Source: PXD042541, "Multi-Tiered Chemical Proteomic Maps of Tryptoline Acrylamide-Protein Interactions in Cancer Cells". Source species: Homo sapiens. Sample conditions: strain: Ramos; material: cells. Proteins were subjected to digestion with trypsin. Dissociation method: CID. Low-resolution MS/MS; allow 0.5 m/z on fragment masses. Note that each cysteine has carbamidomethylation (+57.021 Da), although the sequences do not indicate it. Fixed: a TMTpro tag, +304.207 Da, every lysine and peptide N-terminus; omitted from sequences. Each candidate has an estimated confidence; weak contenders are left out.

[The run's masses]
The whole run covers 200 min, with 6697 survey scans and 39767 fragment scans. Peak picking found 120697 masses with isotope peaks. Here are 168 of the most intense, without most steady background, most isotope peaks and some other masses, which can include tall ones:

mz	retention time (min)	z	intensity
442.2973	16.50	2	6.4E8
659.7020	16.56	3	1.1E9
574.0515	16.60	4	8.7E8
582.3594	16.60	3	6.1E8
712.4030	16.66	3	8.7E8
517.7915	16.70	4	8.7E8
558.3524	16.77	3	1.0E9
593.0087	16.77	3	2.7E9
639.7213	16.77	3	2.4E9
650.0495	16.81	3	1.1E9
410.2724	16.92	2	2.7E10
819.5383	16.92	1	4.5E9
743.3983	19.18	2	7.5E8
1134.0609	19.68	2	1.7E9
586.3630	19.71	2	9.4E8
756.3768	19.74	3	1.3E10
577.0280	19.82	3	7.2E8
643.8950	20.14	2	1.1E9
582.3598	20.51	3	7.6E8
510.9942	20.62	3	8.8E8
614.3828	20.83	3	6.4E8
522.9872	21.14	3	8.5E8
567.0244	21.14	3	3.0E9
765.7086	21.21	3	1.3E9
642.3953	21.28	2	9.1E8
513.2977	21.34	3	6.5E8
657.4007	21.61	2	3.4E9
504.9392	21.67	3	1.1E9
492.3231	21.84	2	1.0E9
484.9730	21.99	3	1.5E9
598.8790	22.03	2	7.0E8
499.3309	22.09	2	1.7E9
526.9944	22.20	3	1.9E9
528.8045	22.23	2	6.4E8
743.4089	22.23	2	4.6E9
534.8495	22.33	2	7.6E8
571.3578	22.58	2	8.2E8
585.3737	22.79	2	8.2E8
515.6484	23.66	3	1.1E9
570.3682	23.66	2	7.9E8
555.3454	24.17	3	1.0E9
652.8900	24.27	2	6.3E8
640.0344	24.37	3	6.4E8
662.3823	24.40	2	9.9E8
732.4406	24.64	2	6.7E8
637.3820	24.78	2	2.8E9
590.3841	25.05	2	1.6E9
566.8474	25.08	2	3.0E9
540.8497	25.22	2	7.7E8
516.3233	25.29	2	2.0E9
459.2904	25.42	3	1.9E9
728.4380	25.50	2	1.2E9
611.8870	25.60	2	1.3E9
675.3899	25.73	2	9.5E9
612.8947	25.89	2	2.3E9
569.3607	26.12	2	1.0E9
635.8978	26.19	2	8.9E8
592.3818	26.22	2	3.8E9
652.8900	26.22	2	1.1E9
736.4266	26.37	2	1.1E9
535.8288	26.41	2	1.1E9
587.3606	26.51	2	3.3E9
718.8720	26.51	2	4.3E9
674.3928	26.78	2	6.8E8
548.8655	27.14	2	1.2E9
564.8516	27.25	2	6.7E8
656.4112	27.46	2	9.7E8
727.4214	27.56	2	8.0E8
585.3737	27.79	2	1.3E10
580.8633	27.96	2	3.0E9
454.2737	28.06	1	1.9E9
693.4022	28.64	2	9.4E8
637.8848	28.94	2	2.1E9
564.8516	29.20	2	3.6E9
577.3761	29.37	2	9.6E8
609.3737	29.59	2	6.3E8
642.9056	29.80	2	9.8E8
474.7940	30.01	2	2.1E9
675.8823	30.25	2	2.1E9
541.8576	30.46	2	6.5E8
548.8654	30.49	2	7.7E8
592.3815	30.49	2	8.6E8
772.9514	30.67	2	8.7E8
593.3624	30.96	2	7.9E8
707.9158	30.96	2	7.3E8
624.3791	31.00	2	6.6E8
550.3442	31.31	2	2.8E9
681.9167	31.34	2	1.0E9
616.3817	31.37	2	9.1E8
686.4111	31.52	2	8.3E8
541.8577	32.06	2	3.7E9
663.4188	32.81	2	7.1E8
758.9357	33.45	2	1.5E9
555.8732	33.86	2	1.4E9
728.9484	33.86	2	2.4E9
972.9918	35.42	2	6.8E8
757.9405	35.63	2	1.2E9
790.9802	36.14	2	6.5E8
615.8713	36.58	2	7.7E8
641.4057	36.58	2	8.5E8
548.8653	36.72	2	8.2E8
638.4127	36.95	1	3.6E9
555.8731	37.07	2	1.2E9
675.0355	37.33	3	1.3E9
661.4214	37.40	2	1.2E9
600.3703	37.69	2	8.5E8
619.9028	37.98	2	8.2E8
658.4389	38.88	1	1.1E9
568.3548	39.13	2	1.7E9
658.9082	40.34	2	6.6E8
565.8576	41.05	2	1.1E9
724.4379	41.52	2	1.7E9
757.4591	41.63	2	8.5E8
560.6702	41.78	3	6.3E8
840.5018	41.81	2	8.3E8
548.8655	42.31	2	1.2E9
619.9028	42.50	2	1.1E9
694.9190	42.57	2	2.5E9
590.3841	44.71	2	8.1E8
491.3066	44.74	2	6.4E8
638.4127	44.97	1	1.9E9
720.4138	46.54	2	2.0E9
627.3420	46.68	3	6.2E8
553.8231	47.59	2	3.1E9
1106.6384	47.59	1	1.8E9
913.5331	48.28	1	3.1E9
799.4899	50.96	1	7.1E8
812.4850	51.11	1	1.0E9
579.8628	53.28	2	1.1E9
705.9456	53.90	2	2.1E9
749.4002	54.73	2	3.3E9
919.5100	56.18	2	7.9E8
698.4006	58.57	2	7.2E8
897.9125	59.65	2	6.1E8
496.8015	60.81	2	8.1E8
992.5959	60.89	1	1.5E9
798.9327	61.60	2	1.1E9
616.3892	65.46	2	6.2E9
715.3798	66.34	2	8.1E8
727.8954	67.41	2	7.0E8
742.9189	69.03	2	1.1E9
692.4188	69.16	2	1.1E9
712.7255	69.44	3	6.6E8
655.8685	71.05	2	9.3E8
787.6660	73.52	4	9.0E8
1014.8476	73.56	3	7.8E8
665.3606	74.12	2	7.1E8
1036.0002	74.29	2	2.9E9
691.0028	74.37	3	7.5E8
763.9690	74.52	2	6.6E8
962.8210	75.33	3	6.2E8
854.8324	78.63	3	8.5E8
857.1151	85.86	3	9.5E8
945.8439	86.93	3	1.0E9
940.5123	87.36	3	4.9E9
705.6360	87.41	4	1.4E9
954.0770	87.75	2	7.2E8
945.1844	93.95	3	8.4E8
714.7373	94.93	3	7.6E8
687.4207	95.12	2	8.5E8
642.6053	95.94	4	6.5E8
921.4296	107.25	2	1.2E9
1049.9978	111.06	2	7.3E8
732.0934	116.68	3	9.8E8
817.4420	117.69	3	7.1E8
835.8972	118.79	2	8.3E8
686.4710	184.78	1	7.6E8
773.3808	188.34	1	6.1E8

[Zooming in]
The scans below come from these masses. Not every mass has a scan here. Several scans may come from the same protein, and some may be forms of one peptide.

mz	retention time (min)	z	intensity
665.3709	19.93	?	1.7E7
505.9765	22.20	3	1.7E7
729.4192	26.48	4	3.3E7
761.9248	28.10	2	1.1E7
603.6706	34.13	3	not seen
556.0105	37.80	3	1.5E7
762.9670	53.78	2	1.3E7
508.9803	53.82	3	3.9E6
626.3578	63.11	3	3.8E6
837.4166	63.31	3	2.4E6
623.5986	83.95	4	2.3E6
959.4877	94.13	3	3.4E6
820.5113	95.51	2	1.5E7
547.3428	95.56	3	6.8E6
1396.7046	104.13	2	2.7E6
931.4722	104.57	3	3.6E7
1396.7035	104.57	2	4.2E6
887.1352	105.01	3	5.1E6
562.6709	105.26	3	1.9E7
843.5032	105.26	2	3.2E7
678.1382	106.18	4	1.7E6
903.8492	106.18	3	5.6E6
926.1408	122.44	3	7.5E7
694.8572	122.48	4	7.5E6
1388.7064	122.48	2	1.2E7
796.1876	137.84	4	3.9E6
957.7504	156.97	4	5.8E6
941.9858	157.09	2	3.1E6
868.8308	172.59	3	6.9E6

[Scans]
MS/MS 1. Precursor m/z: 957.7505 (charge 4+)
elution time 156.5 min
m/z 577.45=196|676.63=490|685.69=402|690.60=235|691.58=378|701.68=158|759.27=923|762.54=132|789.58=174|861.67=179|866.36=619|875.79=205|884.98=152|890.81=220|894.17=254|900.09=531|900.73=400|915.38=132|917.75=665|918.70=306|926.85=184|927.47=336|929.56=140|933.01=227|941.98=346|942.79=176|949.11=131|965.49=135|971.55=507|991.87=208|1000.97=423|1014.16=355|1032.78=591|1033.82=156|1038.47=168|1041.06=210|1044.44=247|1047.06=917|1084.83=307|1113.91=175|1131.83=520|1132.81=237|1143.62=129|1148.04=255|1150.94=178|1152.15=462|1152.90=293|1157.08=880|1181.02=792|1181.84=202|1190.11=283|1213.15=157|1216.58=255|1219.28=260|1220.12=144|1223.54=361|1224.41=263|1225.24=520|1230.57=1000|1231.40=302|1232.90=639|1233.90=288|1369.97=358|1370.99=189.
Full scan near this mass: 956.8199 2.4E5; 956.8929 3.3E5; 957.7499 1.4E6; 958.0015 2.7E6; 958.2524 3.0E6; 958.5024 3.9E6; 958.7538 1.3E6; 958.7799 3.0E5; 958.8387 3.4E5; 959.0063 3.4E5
Best candidate: GTLDALLAGERDPWTVSSEGVHTVDQVLSEVSR
Estimated confidence: 99%
Close rivals: none found
From: EEF1A lysine methyltransferase 4 (EEF1AKMT4, P0DPD7)
Peaks accounted for: 1230.57 b(21)++, 759.27 b(12)++, 1157.08 y(21)++ or b(30)+++, 1181.02 b(20)++, 917.75 y(8), 1232.90 y(11), 866.36 b(22)+++, 1032.78 y(9), 1131.83 y(10), 971.55 b(25)+++, 1152.15 b(19)++, 1000.97 b(16)++, 685.69 y(12)++, 900.73 b(14)++ or y(8)-NH3, 691.58 b(4), 1369.97 y(12), 1014.16 b(26)+++, 918.70 y(8) isotope, 1233.90 y(11) isotope, 1190.11 b(31)+++, 1044.44 b(17)++, 1132.81 y(10) isotope, 690.60 y(6), 991.87 b(16)-H2O++, 875.79 b(6), 577.45 y(5), 1370.99 y(12) isotope, 789.58 y(7), 701.68 b(11)++, 1033.82 y(9) isotope, 915.38 y(17)++, 762.54 b(5)

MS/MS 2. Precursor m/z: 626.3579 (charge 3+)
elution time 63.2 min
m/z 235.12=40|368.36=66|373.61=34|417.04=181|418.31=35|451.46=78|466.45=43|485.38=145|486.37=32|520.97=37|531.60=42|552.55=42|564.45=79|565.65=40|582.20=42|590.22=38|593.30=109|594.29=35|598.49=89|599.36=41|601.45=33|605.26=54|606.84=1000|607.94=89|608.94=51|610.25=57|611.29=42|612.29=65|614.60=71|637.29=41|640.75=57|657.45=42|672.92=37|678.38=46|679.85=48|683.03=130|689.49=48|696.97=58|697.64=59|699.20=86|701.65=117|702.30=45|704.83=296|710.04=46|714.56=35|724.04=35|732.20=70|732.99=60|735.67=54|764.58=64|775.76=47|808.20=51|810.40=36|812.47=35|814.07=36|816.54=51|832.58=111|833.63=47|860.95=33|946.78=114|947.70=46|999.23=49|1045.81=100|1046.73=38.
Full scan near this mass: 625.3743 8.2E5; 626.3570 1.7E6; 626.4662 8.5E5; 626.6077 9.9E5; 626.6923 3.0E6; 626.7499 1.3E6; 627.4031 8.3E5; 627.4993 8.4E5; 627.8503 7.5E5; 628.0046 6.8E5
Best candidate: LINEGDVPHLPVNR
Estimated confidence: 99%
Close rivals: none found
From: Bromodomain and WD repeat-containing protein 3 (BRWD3, Q6RI45)
Peaks accounted for: 417.04 y(7)++, 485.38 y(4), 946.78 b(6), 832.58 y(7), 1045.81 b(7), 598.49 y(5), 696.97 b(10)++, 735.67 y(6), 833.63 y(7) isotope, 947.70 b(6) isotope, 466.45 y(8)++, 552.55 y(10)++, 531.60 b(2), 599.36 y(5) isotope, 418.31 b(1), 486.37 y(4) isotope

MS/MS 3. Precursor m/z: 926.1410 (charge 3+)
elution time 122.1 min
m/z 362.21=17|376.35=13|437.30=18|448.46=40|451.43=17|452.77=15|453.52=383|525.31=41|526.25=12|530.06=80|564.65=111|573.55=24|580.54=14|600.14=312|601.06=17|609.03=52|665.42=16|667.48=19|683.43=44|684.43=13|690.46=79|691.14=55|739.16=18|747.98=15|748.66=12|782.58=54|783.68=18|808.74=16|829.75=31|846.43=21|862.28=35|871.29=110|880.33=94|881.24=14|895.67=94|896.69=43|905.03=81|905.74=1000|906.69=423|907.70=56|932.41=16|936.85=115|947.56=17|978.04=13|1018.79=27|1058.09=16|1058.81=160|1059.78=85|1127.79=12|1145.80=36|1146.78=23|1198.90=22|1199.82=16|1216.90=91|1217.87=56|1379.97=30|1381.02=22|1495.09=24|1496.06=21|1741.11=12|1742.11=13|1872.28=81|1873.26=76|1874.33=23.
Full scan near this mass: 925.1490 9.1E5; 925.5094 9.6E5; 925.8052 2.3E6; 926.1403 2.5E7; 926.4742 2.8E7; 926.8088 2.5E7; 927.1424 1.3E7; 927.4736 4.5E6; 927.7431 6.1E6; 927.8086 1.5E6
Best candidate: AAGYDLYSAYDYTIPPMEK
Estimated confidence: 99%
Close rivals: none found
From: Deoxyuridine 5'-triphosphate nucleotidohydrolase, mitochondrial (DUT, P33316)
Peaks accounted for: 905.74 y(5), 906.69 y(5) isotope, 453.52 y(5)++, 600.14 b(9)-H2O++, 1058.81 b(7), 936.85 b(14)++, 564.65 b(8)-H2O++, 871.29 b(13)-H2O++, 895.67 b(6), 880.33 b(13)++, 1216.90 b(9), 1059.78 b(7) isotope, 1872.28 b(14), 530.06 b(7)++, 1873.26 b(14) isotope, 1217.87 b(9) isotope, 782.58 b(5), 609.03 b(9)++, 896.69 b(6) isotope, 448.46 b(6)++, 1145.80 b(8), 829.75 b(12)++, 1018.79 y(6), 1495.09 b(11), 573.55 b(8)++, 1146.78 b(8) isotope, 1198.90 b(9)-H2O, 1496.06 b(11) isotope, 783.68 b(5) isotope, 1199.82 b(9)-H2O isotope

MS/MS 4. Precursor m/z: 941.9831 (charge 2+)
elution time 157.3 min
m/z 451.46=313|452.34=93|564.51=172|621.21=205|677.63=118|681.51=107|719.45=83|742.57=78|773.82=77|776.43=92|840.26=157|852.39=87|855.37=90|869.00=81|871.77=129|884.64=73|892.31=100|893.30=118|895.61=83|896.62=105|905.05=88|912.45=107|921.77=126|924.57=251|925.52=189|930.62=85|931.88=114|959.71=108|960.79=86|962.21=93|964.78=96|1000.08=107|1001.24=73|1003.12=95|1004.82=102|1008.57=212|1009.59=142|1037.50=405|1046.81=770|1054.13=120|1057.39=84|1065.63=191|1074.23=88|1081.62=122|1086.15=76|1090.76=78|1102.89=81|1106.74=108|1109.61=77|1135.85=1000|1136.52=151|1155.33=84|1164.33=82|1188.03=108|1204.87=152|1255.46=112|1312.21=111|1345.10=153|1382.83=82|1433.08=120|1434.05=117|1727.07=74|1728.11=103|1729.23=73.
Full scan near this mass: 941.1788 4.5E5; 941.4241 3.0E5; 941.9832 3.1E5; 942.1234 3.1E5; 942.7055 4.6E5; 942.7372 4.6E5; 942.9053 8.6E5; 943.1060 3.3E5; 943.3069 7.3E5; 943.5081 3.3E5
Best candidate: FLDEDFVFDIYR
Estimated confidence: 90%
Close rivals: none found
From: Translation initiation factor eIF2 assembly protein (CDC123, O75794)
Peaks accounted for: 451.46 y(3), 924.57 b(5), 925.52 b(5) isotope, 959.71 y(7), 896.62 a(5)

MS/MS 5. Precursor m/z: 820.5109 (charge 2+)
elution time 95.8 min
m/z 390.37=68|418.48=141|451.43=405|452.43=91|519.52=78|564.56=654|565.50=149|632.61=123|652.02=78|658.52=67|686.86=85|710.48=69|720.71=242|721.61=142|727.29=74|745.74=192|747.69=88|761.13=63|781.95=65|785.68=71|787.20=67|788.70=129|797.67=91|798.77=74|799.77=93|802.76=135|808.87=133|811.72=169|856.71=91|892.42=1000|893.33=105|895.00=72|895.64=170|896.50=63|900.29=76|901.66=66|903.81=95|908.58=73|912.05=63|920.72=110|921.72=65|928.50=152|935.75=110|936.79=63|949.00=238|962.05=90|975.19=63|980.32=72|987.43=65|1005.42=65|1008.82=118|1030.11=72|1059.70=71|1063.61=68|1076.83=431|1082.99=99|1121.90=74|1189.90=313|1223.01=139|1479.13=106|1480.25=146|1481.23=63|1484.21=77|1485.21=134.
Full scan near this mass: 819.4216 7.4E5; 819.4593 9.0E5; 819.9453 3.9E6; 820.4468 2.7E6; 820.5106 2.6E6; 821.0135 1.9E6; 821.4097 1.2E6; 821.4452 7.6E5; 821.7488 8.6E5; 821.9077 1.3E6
Best candidate: LTLISEDIK
Estimated confidence: 99%
Close rivals: none found
From: Tyrosine-protein phosphatase non-receptor type 1 (PTPN1, P18031)
Peaks accounted for: 564.56 y(2), 1076.83 b(7), 451.43 y(1), 1189.90 b(8), 745.74 b(4), 895.64 y(5), 811.72 prec-H2O++, 565.50 y(2) isotope, 418.48 b(1), 1223.01 y(8), 632.61 b(3), 1008.82 y(6), 452.43 y(1) isotope, 519.52 b(2), 1121.90 y(7), 390.37 a(1), 896.50 y(5) isotope

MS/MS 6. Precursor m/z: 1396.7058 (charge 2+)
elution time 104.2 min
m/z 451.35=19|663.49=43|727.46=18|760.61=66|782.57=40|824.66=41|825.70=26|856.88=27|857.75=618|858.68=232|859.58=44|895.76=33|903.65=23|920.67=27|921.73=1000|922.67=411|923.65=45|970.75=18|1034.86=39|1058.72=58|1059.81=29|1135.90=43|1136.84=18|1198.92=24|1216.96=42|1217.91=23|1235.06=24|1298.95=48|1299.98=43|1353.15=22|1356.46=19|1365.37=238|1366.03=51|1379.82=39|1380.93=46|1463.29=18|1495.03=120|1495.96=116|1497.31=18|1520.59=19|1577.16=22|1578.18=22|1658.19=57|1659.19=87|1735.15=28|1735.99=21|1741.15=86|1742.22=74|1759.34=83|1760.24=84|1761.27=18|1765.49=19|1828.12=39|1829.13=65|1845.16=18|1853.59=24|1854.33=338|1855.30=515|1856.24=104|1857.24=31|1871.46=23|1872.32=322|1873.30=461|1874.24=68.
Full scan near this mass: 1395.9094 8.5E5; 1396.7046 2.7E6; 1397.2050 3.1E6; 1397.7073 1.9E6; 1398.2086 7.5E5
Against scan 3, the neutral mass is about 16.00 Da heavier. Shared peaks include scan 3's b(5), b(6), b(7), b(9), b(11) and b(14). Moved by the same mass: scan 3's y(5) to 921.73, y(6) to 1034.86.
Best candidate: AAGYDLYSAYDYTIPPM[Oxidation]EK
Estimated confidence: 99%
Close rivals: none found
From: Deoxyuridine 5'-triphosphate nucleotidohydrolase, mitochondrial (DUT, P33316)
Peaks accounted for: 921.73 y(5), 1873.30 b(14) isotope, 922.67 y(5) isotope, 1854.33 b(14)-H2O, 1872.32 b(14), 1495.03 b(11), 1495.96 b(11) isotope, 1741.15 b(13)-H2O, 1742.22 b(13)-H2O isotope, 1058.72 b(7), 1658.19 b(12), 1298.95 y(8), 1299.98 y(8) isotope, 1135.90 y(7), 1216.96 b(9), 824.66 y(4), 782.57 b(5), 1379.82 b(10), 1034.86 y(6), 895.76 b(6), 1059.81 b(7) isotope, 1735.15 y(12), 825.70 y(4) isotope, 1198.92 b(9)-H2O, 903.65 y(5)-H2O, 1217.91 b(9) isotope, 1577.16 y(10), 1578.18 y(10) isotope, 1735.99 y(12) isotope, 1136.84 y(7) isotope

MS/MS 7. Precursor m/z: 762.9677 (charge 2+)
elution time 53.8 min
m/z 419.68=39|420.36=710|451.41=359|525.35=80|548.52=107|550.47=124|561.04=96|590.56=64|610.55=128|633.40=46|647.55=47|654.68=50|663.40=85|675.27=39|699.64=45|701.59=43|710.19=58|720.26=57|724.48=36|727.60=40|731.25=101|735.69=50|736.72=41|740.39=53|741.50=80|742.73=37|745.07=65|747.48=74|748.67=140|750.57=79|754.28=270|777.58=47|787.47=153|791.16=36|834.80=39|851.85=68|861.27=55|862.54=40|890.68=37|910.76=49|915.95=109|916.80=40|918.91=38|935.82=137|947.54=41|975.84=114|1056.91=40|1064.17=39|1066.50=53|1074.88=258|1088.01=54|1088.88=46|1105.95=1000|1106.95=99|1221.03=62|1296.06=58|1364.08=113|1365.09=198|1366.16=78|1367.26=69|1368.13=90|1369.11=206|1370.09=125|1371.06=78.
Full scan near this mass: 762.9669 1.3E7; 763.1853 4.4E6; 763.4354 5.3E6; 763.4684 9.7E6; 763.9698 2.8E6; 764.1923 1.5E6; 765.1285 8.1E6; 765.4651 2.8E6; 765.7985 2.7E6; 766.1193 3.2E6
Best candidate: N[Deamidated]GIGTNLVK
Estimated confidence: 98%
Close rivals: none found
From: N-alpha-acetyltransferase 30 (NAA30, Q147X3)
Peaks accounted for: 1105.95 y(8), 420.36 b(1), 451.41 y(1), 754.28 prec-H2O++, 1074.88 b(8), 748.67 b(5), 935.82 y(6), 550.47 y(2), 975.84 b(7), 1106.95 y(8) isotope, 663.40 y(3), 590.56 b(3), 1088.01 y(8)-H2O, 647.55 b(4), 1056.91 b(8)-H2O, 862.54 b(6)

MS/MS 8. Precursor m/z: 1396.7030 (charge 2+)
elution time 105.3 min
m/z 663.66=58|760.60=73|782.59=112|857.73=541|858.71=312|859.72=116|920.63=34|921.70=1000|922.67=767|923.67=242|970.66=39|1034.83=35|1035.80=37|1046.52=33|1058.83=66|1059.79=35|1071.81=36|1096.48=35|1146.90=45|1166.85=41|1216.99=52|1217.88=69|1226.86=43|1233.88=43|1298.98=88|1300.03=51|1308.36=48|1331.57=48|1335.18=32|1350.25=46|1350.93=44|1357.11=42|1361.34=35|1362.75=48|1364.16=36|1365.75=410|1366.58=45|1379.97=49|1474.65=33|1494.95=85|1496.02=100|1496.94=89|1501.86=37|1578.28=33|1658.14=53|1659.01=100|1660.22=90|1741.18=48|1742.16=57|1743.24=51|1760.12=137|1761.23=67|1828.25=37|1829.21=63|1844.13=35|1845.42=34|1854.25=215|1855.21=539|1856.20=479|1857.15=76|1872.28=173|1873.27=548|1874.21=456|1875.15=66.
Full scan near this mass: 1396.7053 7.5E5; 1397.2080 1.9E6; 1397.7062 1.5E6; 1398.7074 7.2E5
Same precursor as scan 6. The peaks in common include that scan's b(5), b(7), b(10), b(11), b(14), y(5), y(6) and y(8).
Best candidate: AAGYDLYSAYDYTIPPM[Oxidation]EK
Estimated confidence: 90%
Close rivals: none found
From: Deoxyuridine 5'-triphosphate nucleotidohydrolase, mitochondrial (DUT, P33316)
Peaks accounted for: 921.70 y(5), 1854.25 b(14)-H2O, 1872.28 b(14), 782.59 b(5), 1298.98 y(8), 1494.95 b(11), 1058.83 b(7), 1300.03 y(8) isotope, 1379.97 b(10), 1844.13 a(14), 1034.83 y(6), 1059.79 b(7) isotope

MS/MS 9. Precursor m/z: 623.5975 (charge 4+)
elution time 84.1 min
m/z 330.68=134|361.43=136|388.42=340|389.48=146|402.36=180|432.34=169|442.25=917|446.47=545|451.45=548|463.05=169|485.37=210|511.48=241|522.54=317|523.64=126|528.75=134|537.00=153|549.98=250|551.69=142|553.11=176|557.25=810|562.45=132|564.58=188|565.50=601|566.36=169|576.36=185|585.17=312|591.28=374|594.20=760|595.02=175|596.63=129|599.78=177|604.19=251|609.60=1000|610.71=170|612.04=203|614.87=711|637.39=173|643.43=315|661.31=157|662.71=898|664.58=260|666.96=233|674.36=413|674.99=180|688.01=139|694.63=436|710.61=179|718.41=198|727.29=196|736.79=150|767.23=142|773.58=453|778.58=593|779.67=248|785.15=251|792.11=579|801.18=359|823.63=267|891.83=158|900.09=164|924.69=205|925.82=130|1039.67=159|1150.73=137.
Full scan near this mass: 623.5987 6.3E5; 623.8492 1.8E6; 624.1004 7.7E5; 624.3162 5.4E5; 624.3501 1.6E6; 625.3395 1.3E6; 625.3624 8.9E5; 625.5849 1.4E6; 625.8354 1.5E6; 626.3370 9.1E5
Best candidate: IFVGGIKEDTEEYNLR
Estimated confidence: 99%
Close rivals: none found
From: Heterogeneous nuclear ribonucleoprotein A3 (HNRNPA3, P51991)
Peaks accounted for: 662.71 b(7)++, 565.50 y(4) or b(2), 778.58 b(5), 694.63 y(5), 591.28 y(12)+++, 801.18 y(10)++, 643.43 y(14)+++, 585.17 y(9)++, 823.63 y(6), 664.58 b(3), 779.67 b(5) isotope, 924.69 y(7), 727.29 b(8)++, 402.36 y(3), 463.05 y(7)++, 1039.67 y(8), 925.82 y(7) isotope

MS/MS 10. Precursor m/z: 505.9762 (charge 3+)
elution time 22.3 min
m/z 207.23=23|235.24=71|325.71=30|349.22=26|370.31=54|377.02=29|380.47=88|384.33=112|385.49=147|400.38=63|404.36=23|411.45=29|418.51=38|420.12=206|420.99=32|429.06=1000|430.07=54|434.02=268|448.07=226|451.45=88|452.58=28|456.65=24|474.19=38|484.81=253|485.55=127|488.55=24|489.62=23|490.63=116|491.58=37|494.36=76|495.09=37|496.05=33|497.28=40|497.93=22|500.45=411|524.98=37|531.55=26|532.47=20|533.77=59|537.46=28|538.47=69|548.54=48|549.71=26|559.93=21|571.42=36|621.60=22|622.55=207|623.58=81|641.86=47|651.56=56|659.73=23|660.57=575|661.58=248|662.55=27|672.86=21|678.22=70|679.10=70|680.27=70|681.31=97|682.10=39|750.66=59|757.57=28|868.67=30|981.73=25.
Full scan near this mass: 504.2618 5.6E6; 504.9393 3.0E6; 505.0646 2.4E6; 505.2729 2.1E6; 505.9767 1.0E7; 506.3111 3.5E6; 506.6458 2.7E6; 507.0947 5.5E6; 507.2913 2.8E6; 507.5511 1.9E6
Best candidate: ILEPHNGK
Estimated confidence: 90%
Close rivals: none found
From: Tyrosine-protein phosphatase non-receptor type 1 (PTPN1, P18031)
Peaks accounted for: 429.06 y(5)++, 660.57 b(3), 500.45 prec-H2O+++, 661.58 b(3) isotope, 448.07 b(5)++, 622.55 y(3), 451.45 y(1), 380.47 y(4)++, 623.58 y(3) isotope, 418.51 b(1), 452.58 y(1) isotope, 757.57 b(4), 531.55 b(2)

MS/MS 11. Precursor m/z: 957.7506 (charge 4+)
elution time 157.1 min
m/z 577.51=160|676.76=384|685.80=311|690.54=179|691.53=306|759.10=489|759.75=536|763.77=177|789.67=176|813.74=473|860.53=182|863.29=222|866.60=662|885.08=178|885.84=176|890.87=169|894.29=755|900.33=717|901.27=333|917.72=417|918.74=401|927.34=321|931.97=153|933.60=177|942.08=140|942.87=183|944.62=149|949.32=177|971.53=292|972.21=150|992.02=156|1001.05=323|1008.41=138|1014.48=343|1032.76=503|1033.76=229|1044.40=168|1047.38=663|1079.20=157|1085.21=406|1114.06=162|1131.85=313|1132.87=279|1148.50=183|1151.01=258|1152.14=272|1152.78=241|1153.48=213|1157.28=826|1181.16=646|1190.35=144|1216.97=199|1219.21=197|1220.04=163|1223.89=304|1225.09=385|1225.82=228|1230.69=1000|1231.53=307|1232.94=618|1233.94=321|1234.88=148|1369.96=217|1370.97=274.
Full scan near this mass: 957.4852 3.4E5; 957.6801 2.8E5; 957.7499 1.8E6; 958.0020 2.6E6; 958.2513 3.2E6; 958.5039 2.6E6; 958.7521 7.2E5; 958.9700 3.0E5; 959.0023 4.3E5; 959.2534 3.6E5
The same precursor as scan 1. The peaks in common include scan 1's y(6), y(7), y(8), y(9), y(10), y(11), y(12) and y(12)++.
Best candidate: GTLDALLAGERDPWTVSSEGVHTVDQVLSEVSR
Estimated confidence: 90%
Close rivals: none found
From: EEF1A lysine methyltransferase 4 (EEF1AKMT4, P0DPD7)
Peaks accounted for: 866.60 b(22)+++, 1232.94 y(11), 1032.76 y(9), 759.10 b(12)++, 917.72 y(8), 1233.94 y(11) isotope, 1131.85 y(10), 685.80 y(12)++, 691.53 b(4), 971.53 b(25)+++, 1132.87 y(10) isotope, 1033.76 y(9) isotope, 1369.96 y(12), 690.54 y(6), 763.77 y(14)++, 789.67 y(7), 1044.40 b(17)++, 577.51 y(5)

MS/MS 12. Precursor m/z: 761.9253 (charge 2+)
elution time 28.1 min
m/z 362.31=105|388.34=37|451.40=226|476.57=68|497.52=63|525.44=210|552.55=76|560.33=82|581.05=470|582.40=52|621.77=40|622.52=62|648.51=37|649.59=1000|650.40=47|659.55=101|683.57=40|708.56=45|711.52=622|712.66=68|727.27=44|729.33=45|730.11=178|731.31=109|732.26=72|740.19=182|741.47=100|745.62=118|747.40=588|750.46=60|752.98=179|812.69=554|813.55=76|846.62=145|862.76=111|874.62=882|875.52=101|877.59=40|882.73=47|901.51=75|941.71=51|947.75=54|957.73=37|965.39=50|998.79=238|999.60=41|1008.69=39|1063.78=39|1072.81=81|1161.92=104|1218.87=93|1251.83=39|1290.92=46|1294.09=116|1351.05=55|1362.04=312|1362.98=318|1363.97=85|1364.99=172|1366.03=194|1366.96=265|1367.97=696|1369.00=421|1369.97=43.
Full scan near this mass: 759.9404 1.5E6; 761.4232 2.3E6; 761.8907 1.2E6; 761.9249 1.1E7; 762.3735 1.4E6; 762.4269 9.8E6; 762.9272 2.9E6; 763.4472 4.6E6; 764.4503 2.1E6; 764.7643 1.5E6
Best candidate: GYGEYPTK
Estimated confidence: 99%
Close rivals: none found
From: TBC1 domain family member 31 (TBC1D31, Q96DN5)
Peaks accounted for: 649.59 y(3), 874.62 b(5), 711.52 b(4), 812.69 y(4), 998.79 y(6), 451.40 y(1), 525.44 b(2), 752.98 prec-H2O++, 846.62 a(5), 362.31 b(1), 1161.92 y(7), 875.52 b(5) isotope, 1072.81 b(7), 552.55 y(2), 813.55 y(4) isotope, 712.66 b(4) isotope, 497.52 a(2), 582.40 b(3), 941.71 y(5), 650.40 y(3) isotope, 999.60 y(6) isotope, 683.57 a(4)

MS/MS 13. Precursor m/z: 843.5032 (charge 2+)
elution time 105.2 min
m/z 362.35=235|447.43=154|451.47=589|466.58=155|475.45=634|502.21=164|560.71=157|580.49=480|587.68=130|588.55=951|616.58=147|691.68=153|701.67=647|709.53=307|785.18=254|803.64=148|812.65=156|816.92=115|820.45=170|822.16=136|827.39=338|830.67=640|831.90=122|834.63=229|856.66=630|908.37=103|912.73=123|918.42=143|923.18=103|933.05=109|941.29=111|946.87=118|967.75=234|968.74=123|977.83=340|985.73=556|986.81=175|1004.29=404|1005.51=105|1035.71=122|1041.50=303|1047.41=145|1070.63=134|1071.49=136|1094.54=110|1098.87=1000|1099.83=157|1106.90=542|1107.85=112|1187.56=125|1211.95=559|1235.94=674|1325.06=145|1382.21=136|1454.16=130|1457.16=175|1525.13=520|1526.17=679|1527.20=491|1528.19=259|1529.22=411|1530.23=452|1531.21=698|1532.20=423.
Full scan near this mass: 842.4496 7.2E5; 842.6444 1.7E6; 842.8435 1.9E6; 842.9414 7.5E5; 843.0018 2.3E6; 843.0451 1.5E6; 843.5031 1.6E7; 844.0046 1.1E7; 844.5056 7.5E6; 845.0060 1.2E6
Best candidate: GLILEFEEK
Estimated confidence: 99%
Close rivals: none found
From: RNA polymerase II elongation factor ELL3 (ELL3, Q9HB65)
Peaks accounted for: 1098.87 y(6), 588.55 b(3), 1235.94 b(8), 701.67 b(4), 830.67 b(5), 475.45 b(2), 856.66 y(4), 451.47 y(1), 1211.95 y(7), 985.73 y(5), 1106.90 b(7), 580.49 y(2), 977.83 b(6), 709.53 y(3), 362.35 b(1), 967.75 y(5)-H2O, 834.63 prec-H2O++, 986.81 y(5) isotope, 560.71 a(3), 1099.83 y(6) isotope, 812.65 b(5)-H2O, 447.43 a(2), 1325.06 y(8), 968.74 y(5)-H2O isotope, 1107.85 b(7) isotope

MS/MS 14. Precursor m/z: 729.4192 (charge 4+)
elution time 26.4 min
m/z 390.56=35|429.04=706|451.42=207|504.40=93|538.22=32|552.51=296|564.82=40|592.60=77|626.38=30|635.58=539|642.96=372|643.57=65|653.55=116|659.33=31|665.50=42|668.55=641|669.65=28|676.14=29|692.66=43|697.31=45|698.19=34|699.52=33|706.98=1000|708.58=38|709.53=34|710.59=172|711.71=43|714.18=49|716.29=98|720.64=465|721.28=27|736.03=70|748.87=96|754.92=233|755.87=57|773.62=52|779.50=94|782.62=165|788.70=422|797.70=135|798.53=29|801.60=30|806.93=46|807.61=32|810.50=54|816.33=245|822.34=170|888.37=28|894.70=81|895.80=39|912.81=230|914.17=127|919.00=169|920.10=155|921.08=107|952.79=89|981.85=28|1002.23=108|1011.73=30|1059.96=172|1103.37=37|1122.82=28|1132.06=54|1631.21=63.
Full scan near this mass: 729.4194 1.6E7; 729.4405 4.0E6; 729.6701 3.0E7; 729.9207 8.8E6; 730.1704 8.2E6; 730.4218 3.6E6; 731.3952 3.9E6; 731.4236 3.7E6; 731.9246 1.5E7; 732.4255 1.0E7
Best candidate: KKDPETYEVDSGTTK
Estimated confidence: 99%
Close rivals: none found
From: DNA-directed RNA polymerase I subunit RPA43 (POLR1F, Q3B726)
Peaks accounted for: 706.98 b(10)+++, 668.55 b(9)+++, 635.58 b(8)+++ or y(3)-H2O, 788.70 b(13)+++, 642.96 b(3)++, 552.51 y(2), 816.33 y(12)++, 754.92 b(12)+++, 912.81 y(6), 451.42 y(1), 1059.96 b(10)++, 710.59 y(4), 822.34 b(14)+++, 797.70 y(5), 653.55 y(3), 1002.23 b(9)++, 779.50 y(5)-H2O, 952.79 b(8)++, 894.70 y(6)-H2O, 711.71 y(4) isotope, 895.80 y(6)-H2O isotope, 1103.37 b(11)++, 1011.73 y(7), 798.53 y(5) isotope, 888.37 b(7)++

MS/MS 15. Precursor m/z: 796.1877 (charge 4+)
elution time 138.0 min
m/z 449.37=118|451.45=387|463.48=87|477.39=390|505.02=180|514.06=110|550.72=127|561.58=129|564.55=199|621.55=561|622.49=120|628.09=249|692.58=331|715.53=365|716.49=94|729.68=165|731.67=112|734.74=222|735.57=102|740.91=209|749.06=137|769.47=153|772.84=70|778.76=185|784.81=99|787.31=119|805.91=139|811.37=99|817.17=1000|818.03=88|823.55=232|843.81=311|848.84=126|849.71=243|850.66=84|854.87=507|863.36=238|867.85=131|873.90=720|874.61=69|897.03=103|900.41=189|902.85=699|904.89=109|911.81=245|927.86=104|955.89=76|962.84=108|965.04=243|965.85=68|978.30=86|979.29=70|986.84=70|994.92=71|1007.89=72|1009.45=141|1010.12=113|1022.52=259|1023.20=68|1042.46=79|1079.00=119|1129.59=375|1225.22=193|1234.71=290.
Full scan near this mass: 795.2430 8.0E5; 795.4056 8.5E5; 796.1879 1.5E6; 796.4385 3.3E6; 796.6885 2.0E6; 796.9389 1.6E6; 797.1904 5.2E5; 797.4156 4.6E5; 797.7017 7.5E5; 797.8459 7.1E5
Best candidate: GDTHPLTLDEILDETQHLDIGLK
Estimated confidence: 99%
Close rivals: none found
From: Transcription initiation factor IIE subunit beta (GTF2E2, P29084)
Peaks accounted for: 817.17 b(19)+++, 873.90 b(21)+++, 902.85 y(21)+++, 621.55 y(3), 854.87 b(20)+++, 477.39 b(2), 451.45 y(1), 1129.59 y(17)++, 715.53 b(4), 692.58 b(10)++, 843.81 y(12)++, 1022.52 y(15)++, 628.09 b(9)++, 849.71 y(5), 823.55 y(19)+++, 734.74 y(4), 564.55 y(2), 900.41 y(13)++, 729.68 y(10)++, 805.91 b(12)++, 749.06 b(11)++, 550.72 y(7)++, 622.49 y(3) isotope, 787.31 y(11)++, 1079.00 y(16)++, 449.37 a(2), 514.06 b(7)++, 962.84 y(6), 927.86 b(14)++, 735.57 y(4) isotope, 716.49 b(4) isotope, 463.48 b(6)++, 978.30 b(15)++, 850.66 y(5) isotope, 1042.46 b(16)++, 955.89 y(14)-H2O++

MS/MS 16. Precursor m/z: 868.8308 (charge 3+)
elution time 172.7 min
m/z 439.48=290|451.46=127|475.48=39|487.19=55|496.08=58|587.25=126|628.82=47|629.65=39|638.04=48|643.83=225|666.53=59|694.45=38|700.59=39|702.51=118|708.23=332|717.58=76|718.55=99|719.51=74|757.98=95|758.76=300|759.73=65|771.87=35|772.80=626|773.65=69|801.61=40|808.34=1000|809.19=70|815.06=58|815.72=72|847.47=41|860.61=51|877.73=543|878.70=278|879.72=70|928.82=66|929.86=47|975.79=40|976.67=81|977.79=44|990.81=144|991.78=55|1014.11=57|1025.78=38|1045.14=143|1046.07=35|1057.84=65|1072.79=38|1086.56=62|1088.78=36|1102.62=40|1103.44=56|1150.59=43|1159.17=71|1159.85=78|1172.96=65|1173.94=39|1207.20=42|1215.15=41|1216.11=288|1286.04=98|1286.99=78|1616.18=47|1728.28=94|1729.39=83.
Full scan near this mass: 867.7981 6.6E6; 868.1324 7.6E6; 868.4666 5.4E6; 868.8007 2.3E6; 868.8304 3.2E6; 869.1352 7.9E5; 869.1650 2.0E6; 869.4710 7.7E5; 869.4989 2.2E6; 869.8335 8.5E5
Best candidate: GLGGILLEDIEEALPNSQK
Estimated confidence: 99%
Close rivals: none found
From: Transcription initiation factor IIE subunit beta (GTF2E2, P29084)
Peaks accounted for: 808.34 b(13)++, 772.80 b(12)++, 877.73 y(5), 708.23 b(11)++, 439.48 y(5)++, 878.70 y(5) isotope, 643.83 b(10)++, 990.81 y(6), 451.46 y(1), 587.25 b(9)++, 702.51 b(5), 1286.04 b(10), 1728.28 b(14), 1729.39 b(14) isotope, 1286.99 b(10) isotope, 815.72 b(6), 928.82 b(7), 1057.84 b(8), 1172.96 b(9), 666.53 y(3), 496.08 y(6)++, 991.78 y(6) isotope, 860.61 y(5)-NH3, 929.86 b(7) isotope, 1173.94 b(9) isotope, 475.48 b(2)

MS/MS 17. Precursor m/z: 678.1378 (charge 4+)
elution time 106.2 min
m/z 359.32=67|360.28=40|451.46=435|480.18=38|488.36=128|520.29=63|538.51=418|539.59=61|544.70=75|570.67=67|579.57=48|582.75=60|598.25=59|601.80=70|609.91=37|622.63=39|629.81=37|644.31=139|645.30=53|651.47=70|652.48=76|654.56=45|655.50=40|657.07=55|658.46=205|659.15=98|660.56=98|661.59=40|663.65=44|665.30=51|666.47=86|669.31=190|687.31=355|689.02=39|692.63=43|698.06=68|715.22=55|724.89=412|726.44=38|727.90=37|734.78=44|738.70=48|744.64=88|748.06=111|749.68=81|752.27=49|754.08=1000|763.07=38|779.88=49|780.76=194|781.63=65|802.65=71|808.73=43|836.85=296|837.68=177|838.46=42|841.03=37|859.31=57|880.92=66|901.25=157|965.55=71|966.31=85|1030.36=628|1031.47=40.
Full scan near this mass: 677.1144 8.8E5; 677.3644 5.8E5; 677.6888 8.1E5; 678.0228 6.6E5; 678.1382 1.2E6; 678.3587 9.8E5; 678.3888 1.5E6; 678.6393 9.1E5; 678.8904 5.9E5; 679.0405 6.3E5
Best candidate: SQVDQLLNISLREEELSK
Estimated confidence: 99%
Close rivals: none found
From: Zinc finger protein 106 (ZNF106, Q9H2Y7)
Peaks accounted for: 1030.36 b(15)++, 451.46 y(1), 538.51 y(2), 836.85 b(12)++, 658.46 b(9)++, 780.76 y(4), 901.25 b(13)++, 488.36 b(6)++, 749.68 b(11)-H2O++, 651.47 y(3), 781.63 y(4) isotope, 539.59 y(2) isotope

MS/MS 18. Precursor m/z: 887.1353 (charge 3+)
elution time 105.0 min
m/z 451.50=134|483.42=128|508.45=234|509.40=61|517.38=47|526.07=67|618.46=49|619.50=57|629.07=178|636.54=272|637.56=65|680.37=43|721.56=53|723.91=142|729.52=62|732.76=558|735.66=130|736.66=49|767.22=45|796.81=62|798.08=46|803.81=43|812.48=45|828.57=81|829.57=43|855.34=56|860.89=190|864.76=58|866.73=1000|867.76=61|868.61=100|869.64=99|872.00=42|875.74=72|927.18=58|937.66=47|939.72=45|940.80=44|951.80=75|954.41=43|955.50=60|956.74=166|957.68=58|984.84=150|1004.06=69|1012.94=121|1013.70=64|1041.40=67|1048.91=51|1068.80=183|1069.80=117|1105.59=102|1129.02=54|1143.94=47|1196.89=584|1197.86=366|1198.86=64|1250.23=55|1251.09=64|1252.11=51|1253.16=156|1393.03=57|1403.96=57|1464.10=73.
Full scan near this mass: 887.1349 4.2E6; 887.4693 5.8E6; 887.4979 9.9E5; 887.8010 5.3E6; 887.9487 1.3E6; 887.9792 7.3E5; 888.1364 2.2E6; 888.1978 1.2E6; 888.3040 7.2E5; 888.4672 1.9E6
Best candidate: ETWFSLQPVDSNSEVQGK
Estimated confidence: 99%
Close rivals: none found
From: Ras GTPase-activating protein 2 (RASA2, Q15283)
Peaks accounted for: 1196.89 b(7), 732.76 y(11)++, 1197.86 b(7) isotope, 636.54 y(3), 508.45 y(2), 1068.80 b(6), 451.50 y(1), 735.66 y(4), 1012.94 b(15)++, 1069.80 b(6) isotope, 868.61 b(4), 951.80 y(6), 1464.10 y(11), 637.56 y(3) isotope, 796.81 y(12)++, 509.40 y(2) isotope, 864.76 y(5), 619.50 y(3)-NH3, 1393.03 b(9), 855.34 b(12)++, 721.56 b(3), 736.66 y(4) isotope, 517.38 b(2)-H2O, 937.66 b(5)-H2O, 798.08 b(11)++

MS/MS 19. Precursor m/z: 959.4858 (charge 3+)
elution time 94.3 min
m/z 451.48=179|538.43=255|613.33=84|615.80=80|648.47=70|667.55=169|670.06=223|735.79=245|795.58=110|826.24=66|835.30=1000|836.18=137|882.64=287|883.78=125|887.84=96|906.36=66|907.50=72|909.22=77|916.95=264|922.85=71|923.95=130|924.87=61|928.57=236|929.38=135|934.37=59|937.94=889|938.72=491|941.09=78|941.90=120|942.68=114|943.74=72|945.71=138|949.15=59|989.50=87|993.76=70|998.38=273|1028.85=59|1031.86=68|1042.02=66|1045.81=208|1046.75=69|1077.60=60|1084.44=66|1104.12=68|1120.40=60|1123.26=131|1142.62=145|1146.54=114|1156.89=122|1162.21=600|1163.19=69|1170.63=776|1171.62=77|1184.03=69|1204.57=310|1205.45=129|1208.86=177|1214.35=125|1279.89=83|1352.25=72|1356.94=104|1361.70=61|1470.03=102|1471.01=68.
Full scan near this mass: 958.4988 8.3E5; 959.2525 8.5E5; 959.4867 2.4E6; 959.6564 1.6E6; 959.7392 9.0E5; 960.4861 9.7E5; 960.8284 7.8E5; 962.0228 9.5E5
Best candidate: TEAGSQDYSLLQAYYSQESK
Estimated confidence: 99%
Close rivals: none found
From: Nonsense-mediated mRNA decay factor SMG8 (SMG8, Q8ND04)
Peaks accounted for: 835.30 b(13)++, 1204.57 b(19)-H2O++, 882.64 y(5), 998.38 b(15)++, 916.95 b(14)++, 538.43 y(2), 735.79 b(11)++, 670.06 b(10)-H2O++, 1045.81 y(6), 451.48 y(1), 1208.86 y(7), 667.55 y(3), 883.78 y(5) isotope, 795.58 y(4), 1356.94 b(10), 1470.03 b(11), 1279.89 y(8), 993.76 b(7), 1046.75 y(6) isotope, 1471.01 b(11) isotope, 826.24 b(13)-H2O++

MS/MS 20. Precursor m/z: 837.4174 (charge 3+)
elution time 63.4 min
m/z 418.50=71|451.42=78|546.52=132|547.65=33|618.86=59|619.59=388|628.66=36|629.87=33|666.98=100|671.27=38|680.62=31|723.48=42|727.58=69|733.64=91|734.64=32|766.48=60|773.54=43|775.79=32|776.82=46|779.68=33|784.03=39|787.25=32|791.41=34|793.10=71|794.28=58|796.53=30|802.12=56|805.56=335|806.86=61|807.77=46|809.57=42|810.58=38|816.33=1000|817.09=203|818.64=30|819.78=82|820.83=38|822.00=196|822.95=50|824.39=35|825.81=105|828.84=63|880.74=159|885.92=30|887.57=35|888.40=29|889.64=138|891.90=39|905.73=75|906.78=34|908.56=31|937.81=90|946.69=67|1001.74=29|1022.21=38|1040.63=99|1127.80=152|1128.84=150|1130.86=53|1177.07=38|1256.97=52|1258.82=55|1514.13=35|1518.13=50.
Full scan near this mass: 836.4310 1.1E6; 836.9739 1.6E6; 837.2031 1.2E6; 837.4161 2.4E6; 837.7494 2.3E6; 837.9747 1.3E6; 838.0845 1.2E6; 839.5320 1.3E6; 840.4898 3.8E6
Best candidate: CYVCDQQTN[Deamidated]GVFNPAK
Estimated confidence: 80%
Close rivals: none found
From: E3 ubiquitin-protein ligase RNF113A (RNF113A, O15541), if the peptide is right
Peaks accounted for: 816.33 b(11)++, 619.59 y(3), 880.74 y(5), 889.64 b(12)++, 733.64 y(4), 937.81 b(13)-H2O++, 451.42 y(1), 727.58 b(3), 946.69 b(13)++, 766.48 b(10)++, 1258.82 b(7), 887.57 b(4), 734.64 y(4) isotope, 680.62 b(8)++

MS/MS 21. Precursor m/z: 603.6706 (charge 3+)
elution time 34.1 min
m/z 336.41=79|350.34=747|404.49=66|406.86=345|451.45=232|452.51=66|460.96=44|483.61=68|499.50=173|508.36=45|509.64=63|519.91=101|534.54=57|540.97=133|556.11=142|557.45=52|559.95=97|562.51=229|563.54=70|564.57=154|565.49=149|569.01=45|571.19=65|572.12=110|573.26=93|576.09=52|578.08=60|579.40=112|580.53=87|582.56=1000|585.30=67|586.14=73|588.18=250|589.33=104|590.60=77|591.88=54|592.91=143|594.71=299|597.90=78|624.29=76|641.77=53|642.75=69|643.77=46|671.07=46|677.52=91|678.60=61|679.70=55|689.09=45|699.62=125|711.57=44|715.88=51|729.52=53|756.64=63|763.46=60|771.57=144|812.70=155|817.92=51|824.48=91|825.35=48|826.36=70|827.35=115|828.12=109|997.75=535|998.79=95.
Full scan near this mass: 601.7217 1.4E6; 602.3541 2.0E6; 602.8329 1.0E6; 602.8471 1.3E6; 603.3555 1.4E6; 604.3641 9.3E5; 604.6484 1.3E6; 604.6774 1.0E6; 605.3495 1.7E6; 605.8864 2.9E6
Best candidate: TGVHLPEPNLNSAR
Estimated confidence: 90%
Close rivals: none found
From: Zinc finger protein 106 (ZNF106, Q9H2Y7)
Peaks accounted for: 350.34 b(4)++, 997.75 y(9), 406.86 b(5)++, 562.51 b(3), 499.50 y(9)++, 812.70 b(5), 771.57 y(7), 556.11 y(10)++, 699.62 b(4), 519.91 b(7)++, 998.79 y(9) isotope, 563.54 b(3) isotope, 534.54 a(3)

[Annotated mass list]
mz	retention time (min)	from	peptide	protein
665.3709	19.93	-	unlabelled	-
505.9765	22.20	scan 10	ILEPHNGK	PTPN1
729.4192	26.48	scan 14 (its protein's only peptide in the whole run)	KKDPETYEVDSGTTK	POLR1F (rests on one peptide)
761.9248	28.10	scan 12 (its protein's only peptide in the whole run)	GYGEYPTK	TBC1D31 (rests on one peptide)
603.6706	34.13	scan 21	TGVHLPEPNLNSAR	ZNF106
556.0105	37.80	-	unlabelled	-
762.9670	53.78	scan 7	N[Deamidated]GIGTNLVK	NAA30
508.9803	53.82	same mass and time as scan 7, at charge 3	N[Deamidated]GIGTNLVK	NAA30
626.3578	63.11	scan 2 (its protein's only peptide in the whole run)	LINEGDVPHLPVNR	BRWD3 (rests on one peptide)
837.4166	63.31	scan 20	CYVCDQQTN[Deamidated]GVFNPAK (uncertain)	RNF113A, if the peptide is right
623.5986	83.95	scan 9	IFVGGIKEDTEEYNLR	HNRNPA3
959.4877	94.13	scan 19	TEAGSQDYSLLQAYYSQESK	SMG8
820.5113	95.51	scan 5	LTLISEDIK	PTPN1
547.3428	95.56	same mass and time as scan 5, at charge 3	LTLISEDIK	PTPN1
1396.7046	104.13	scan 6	AAGYDLYSAYDYTIPPM[Oxidation]EK	DUT
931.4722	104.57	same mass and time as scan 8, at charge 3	AAGYDLYSAYDYTIPPM[Oxidation]EK	DUT
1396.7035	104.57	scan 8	AAGYDLYSAYDYTIPPM[Oxidation]EK	DUT
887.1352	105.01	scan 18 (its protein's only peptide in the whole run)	ETWFSLQPVDSNSEVQGK	RASA2 (rests on one peptide)
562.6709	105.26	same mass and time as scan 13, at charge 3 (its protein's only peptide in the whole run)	GLILEFEEK	ELL3 (rests on one peptide)
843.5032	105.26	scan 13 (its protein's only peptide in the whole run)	GLILEFEEK	ELL3 (rests on one peptide)
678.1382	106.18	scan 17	SQVDQLLNISLREEELSK	ZNF106
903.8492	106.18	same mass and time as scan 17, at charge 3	SQVDQLLNISLREEELSK	ZNF106
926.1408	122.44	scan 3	AAGYDLYSAYDYTIPPMEK	DUT
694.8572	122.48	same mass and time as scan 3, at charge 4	AAGYDLYSAYDYTIPPMEK	DUT
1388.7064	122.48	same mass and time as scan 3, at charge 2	AAGYDLYSAYDYTIPPMEK	DUT
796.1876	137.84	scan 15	GDTHPLTLDEILDETQHLDIGLK	GTF2E2
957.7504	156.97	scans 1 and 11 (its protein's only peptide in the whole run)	GTLDALLAGERDPWTVSSEGVHTVDQVLSEVSR	EEF1AKMT4 (rests on one peptide)
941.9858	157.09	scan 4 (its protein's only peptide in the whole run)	FLDEDFVFDIYR	CDC123 (rests on one peptide)
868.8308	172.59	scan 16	GLGGILLEDIEEALPNSQK	GTF2E2

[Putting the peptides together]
- Scans 5 and 10: 2 peptides of Tyrosine-protein phosphatase non-receptor type 1 (PTPN1, P18031). These scans cover residues 142-150 and 316-323 of its 435 residues.
- Scans 15 and 16: 2 peptides of Transcription initiation factor IIE subunit beta (GTF2E2, P29084). These scans cover residues 92-114 and 162-180 of its 291 residues.
- Scans 17 and 21: 2 peptides of Zinc finger protein 106 (ZNF106, Q9H2Y7). These scans cover residues 742-755 and 1048-1065 of its 1883 residues.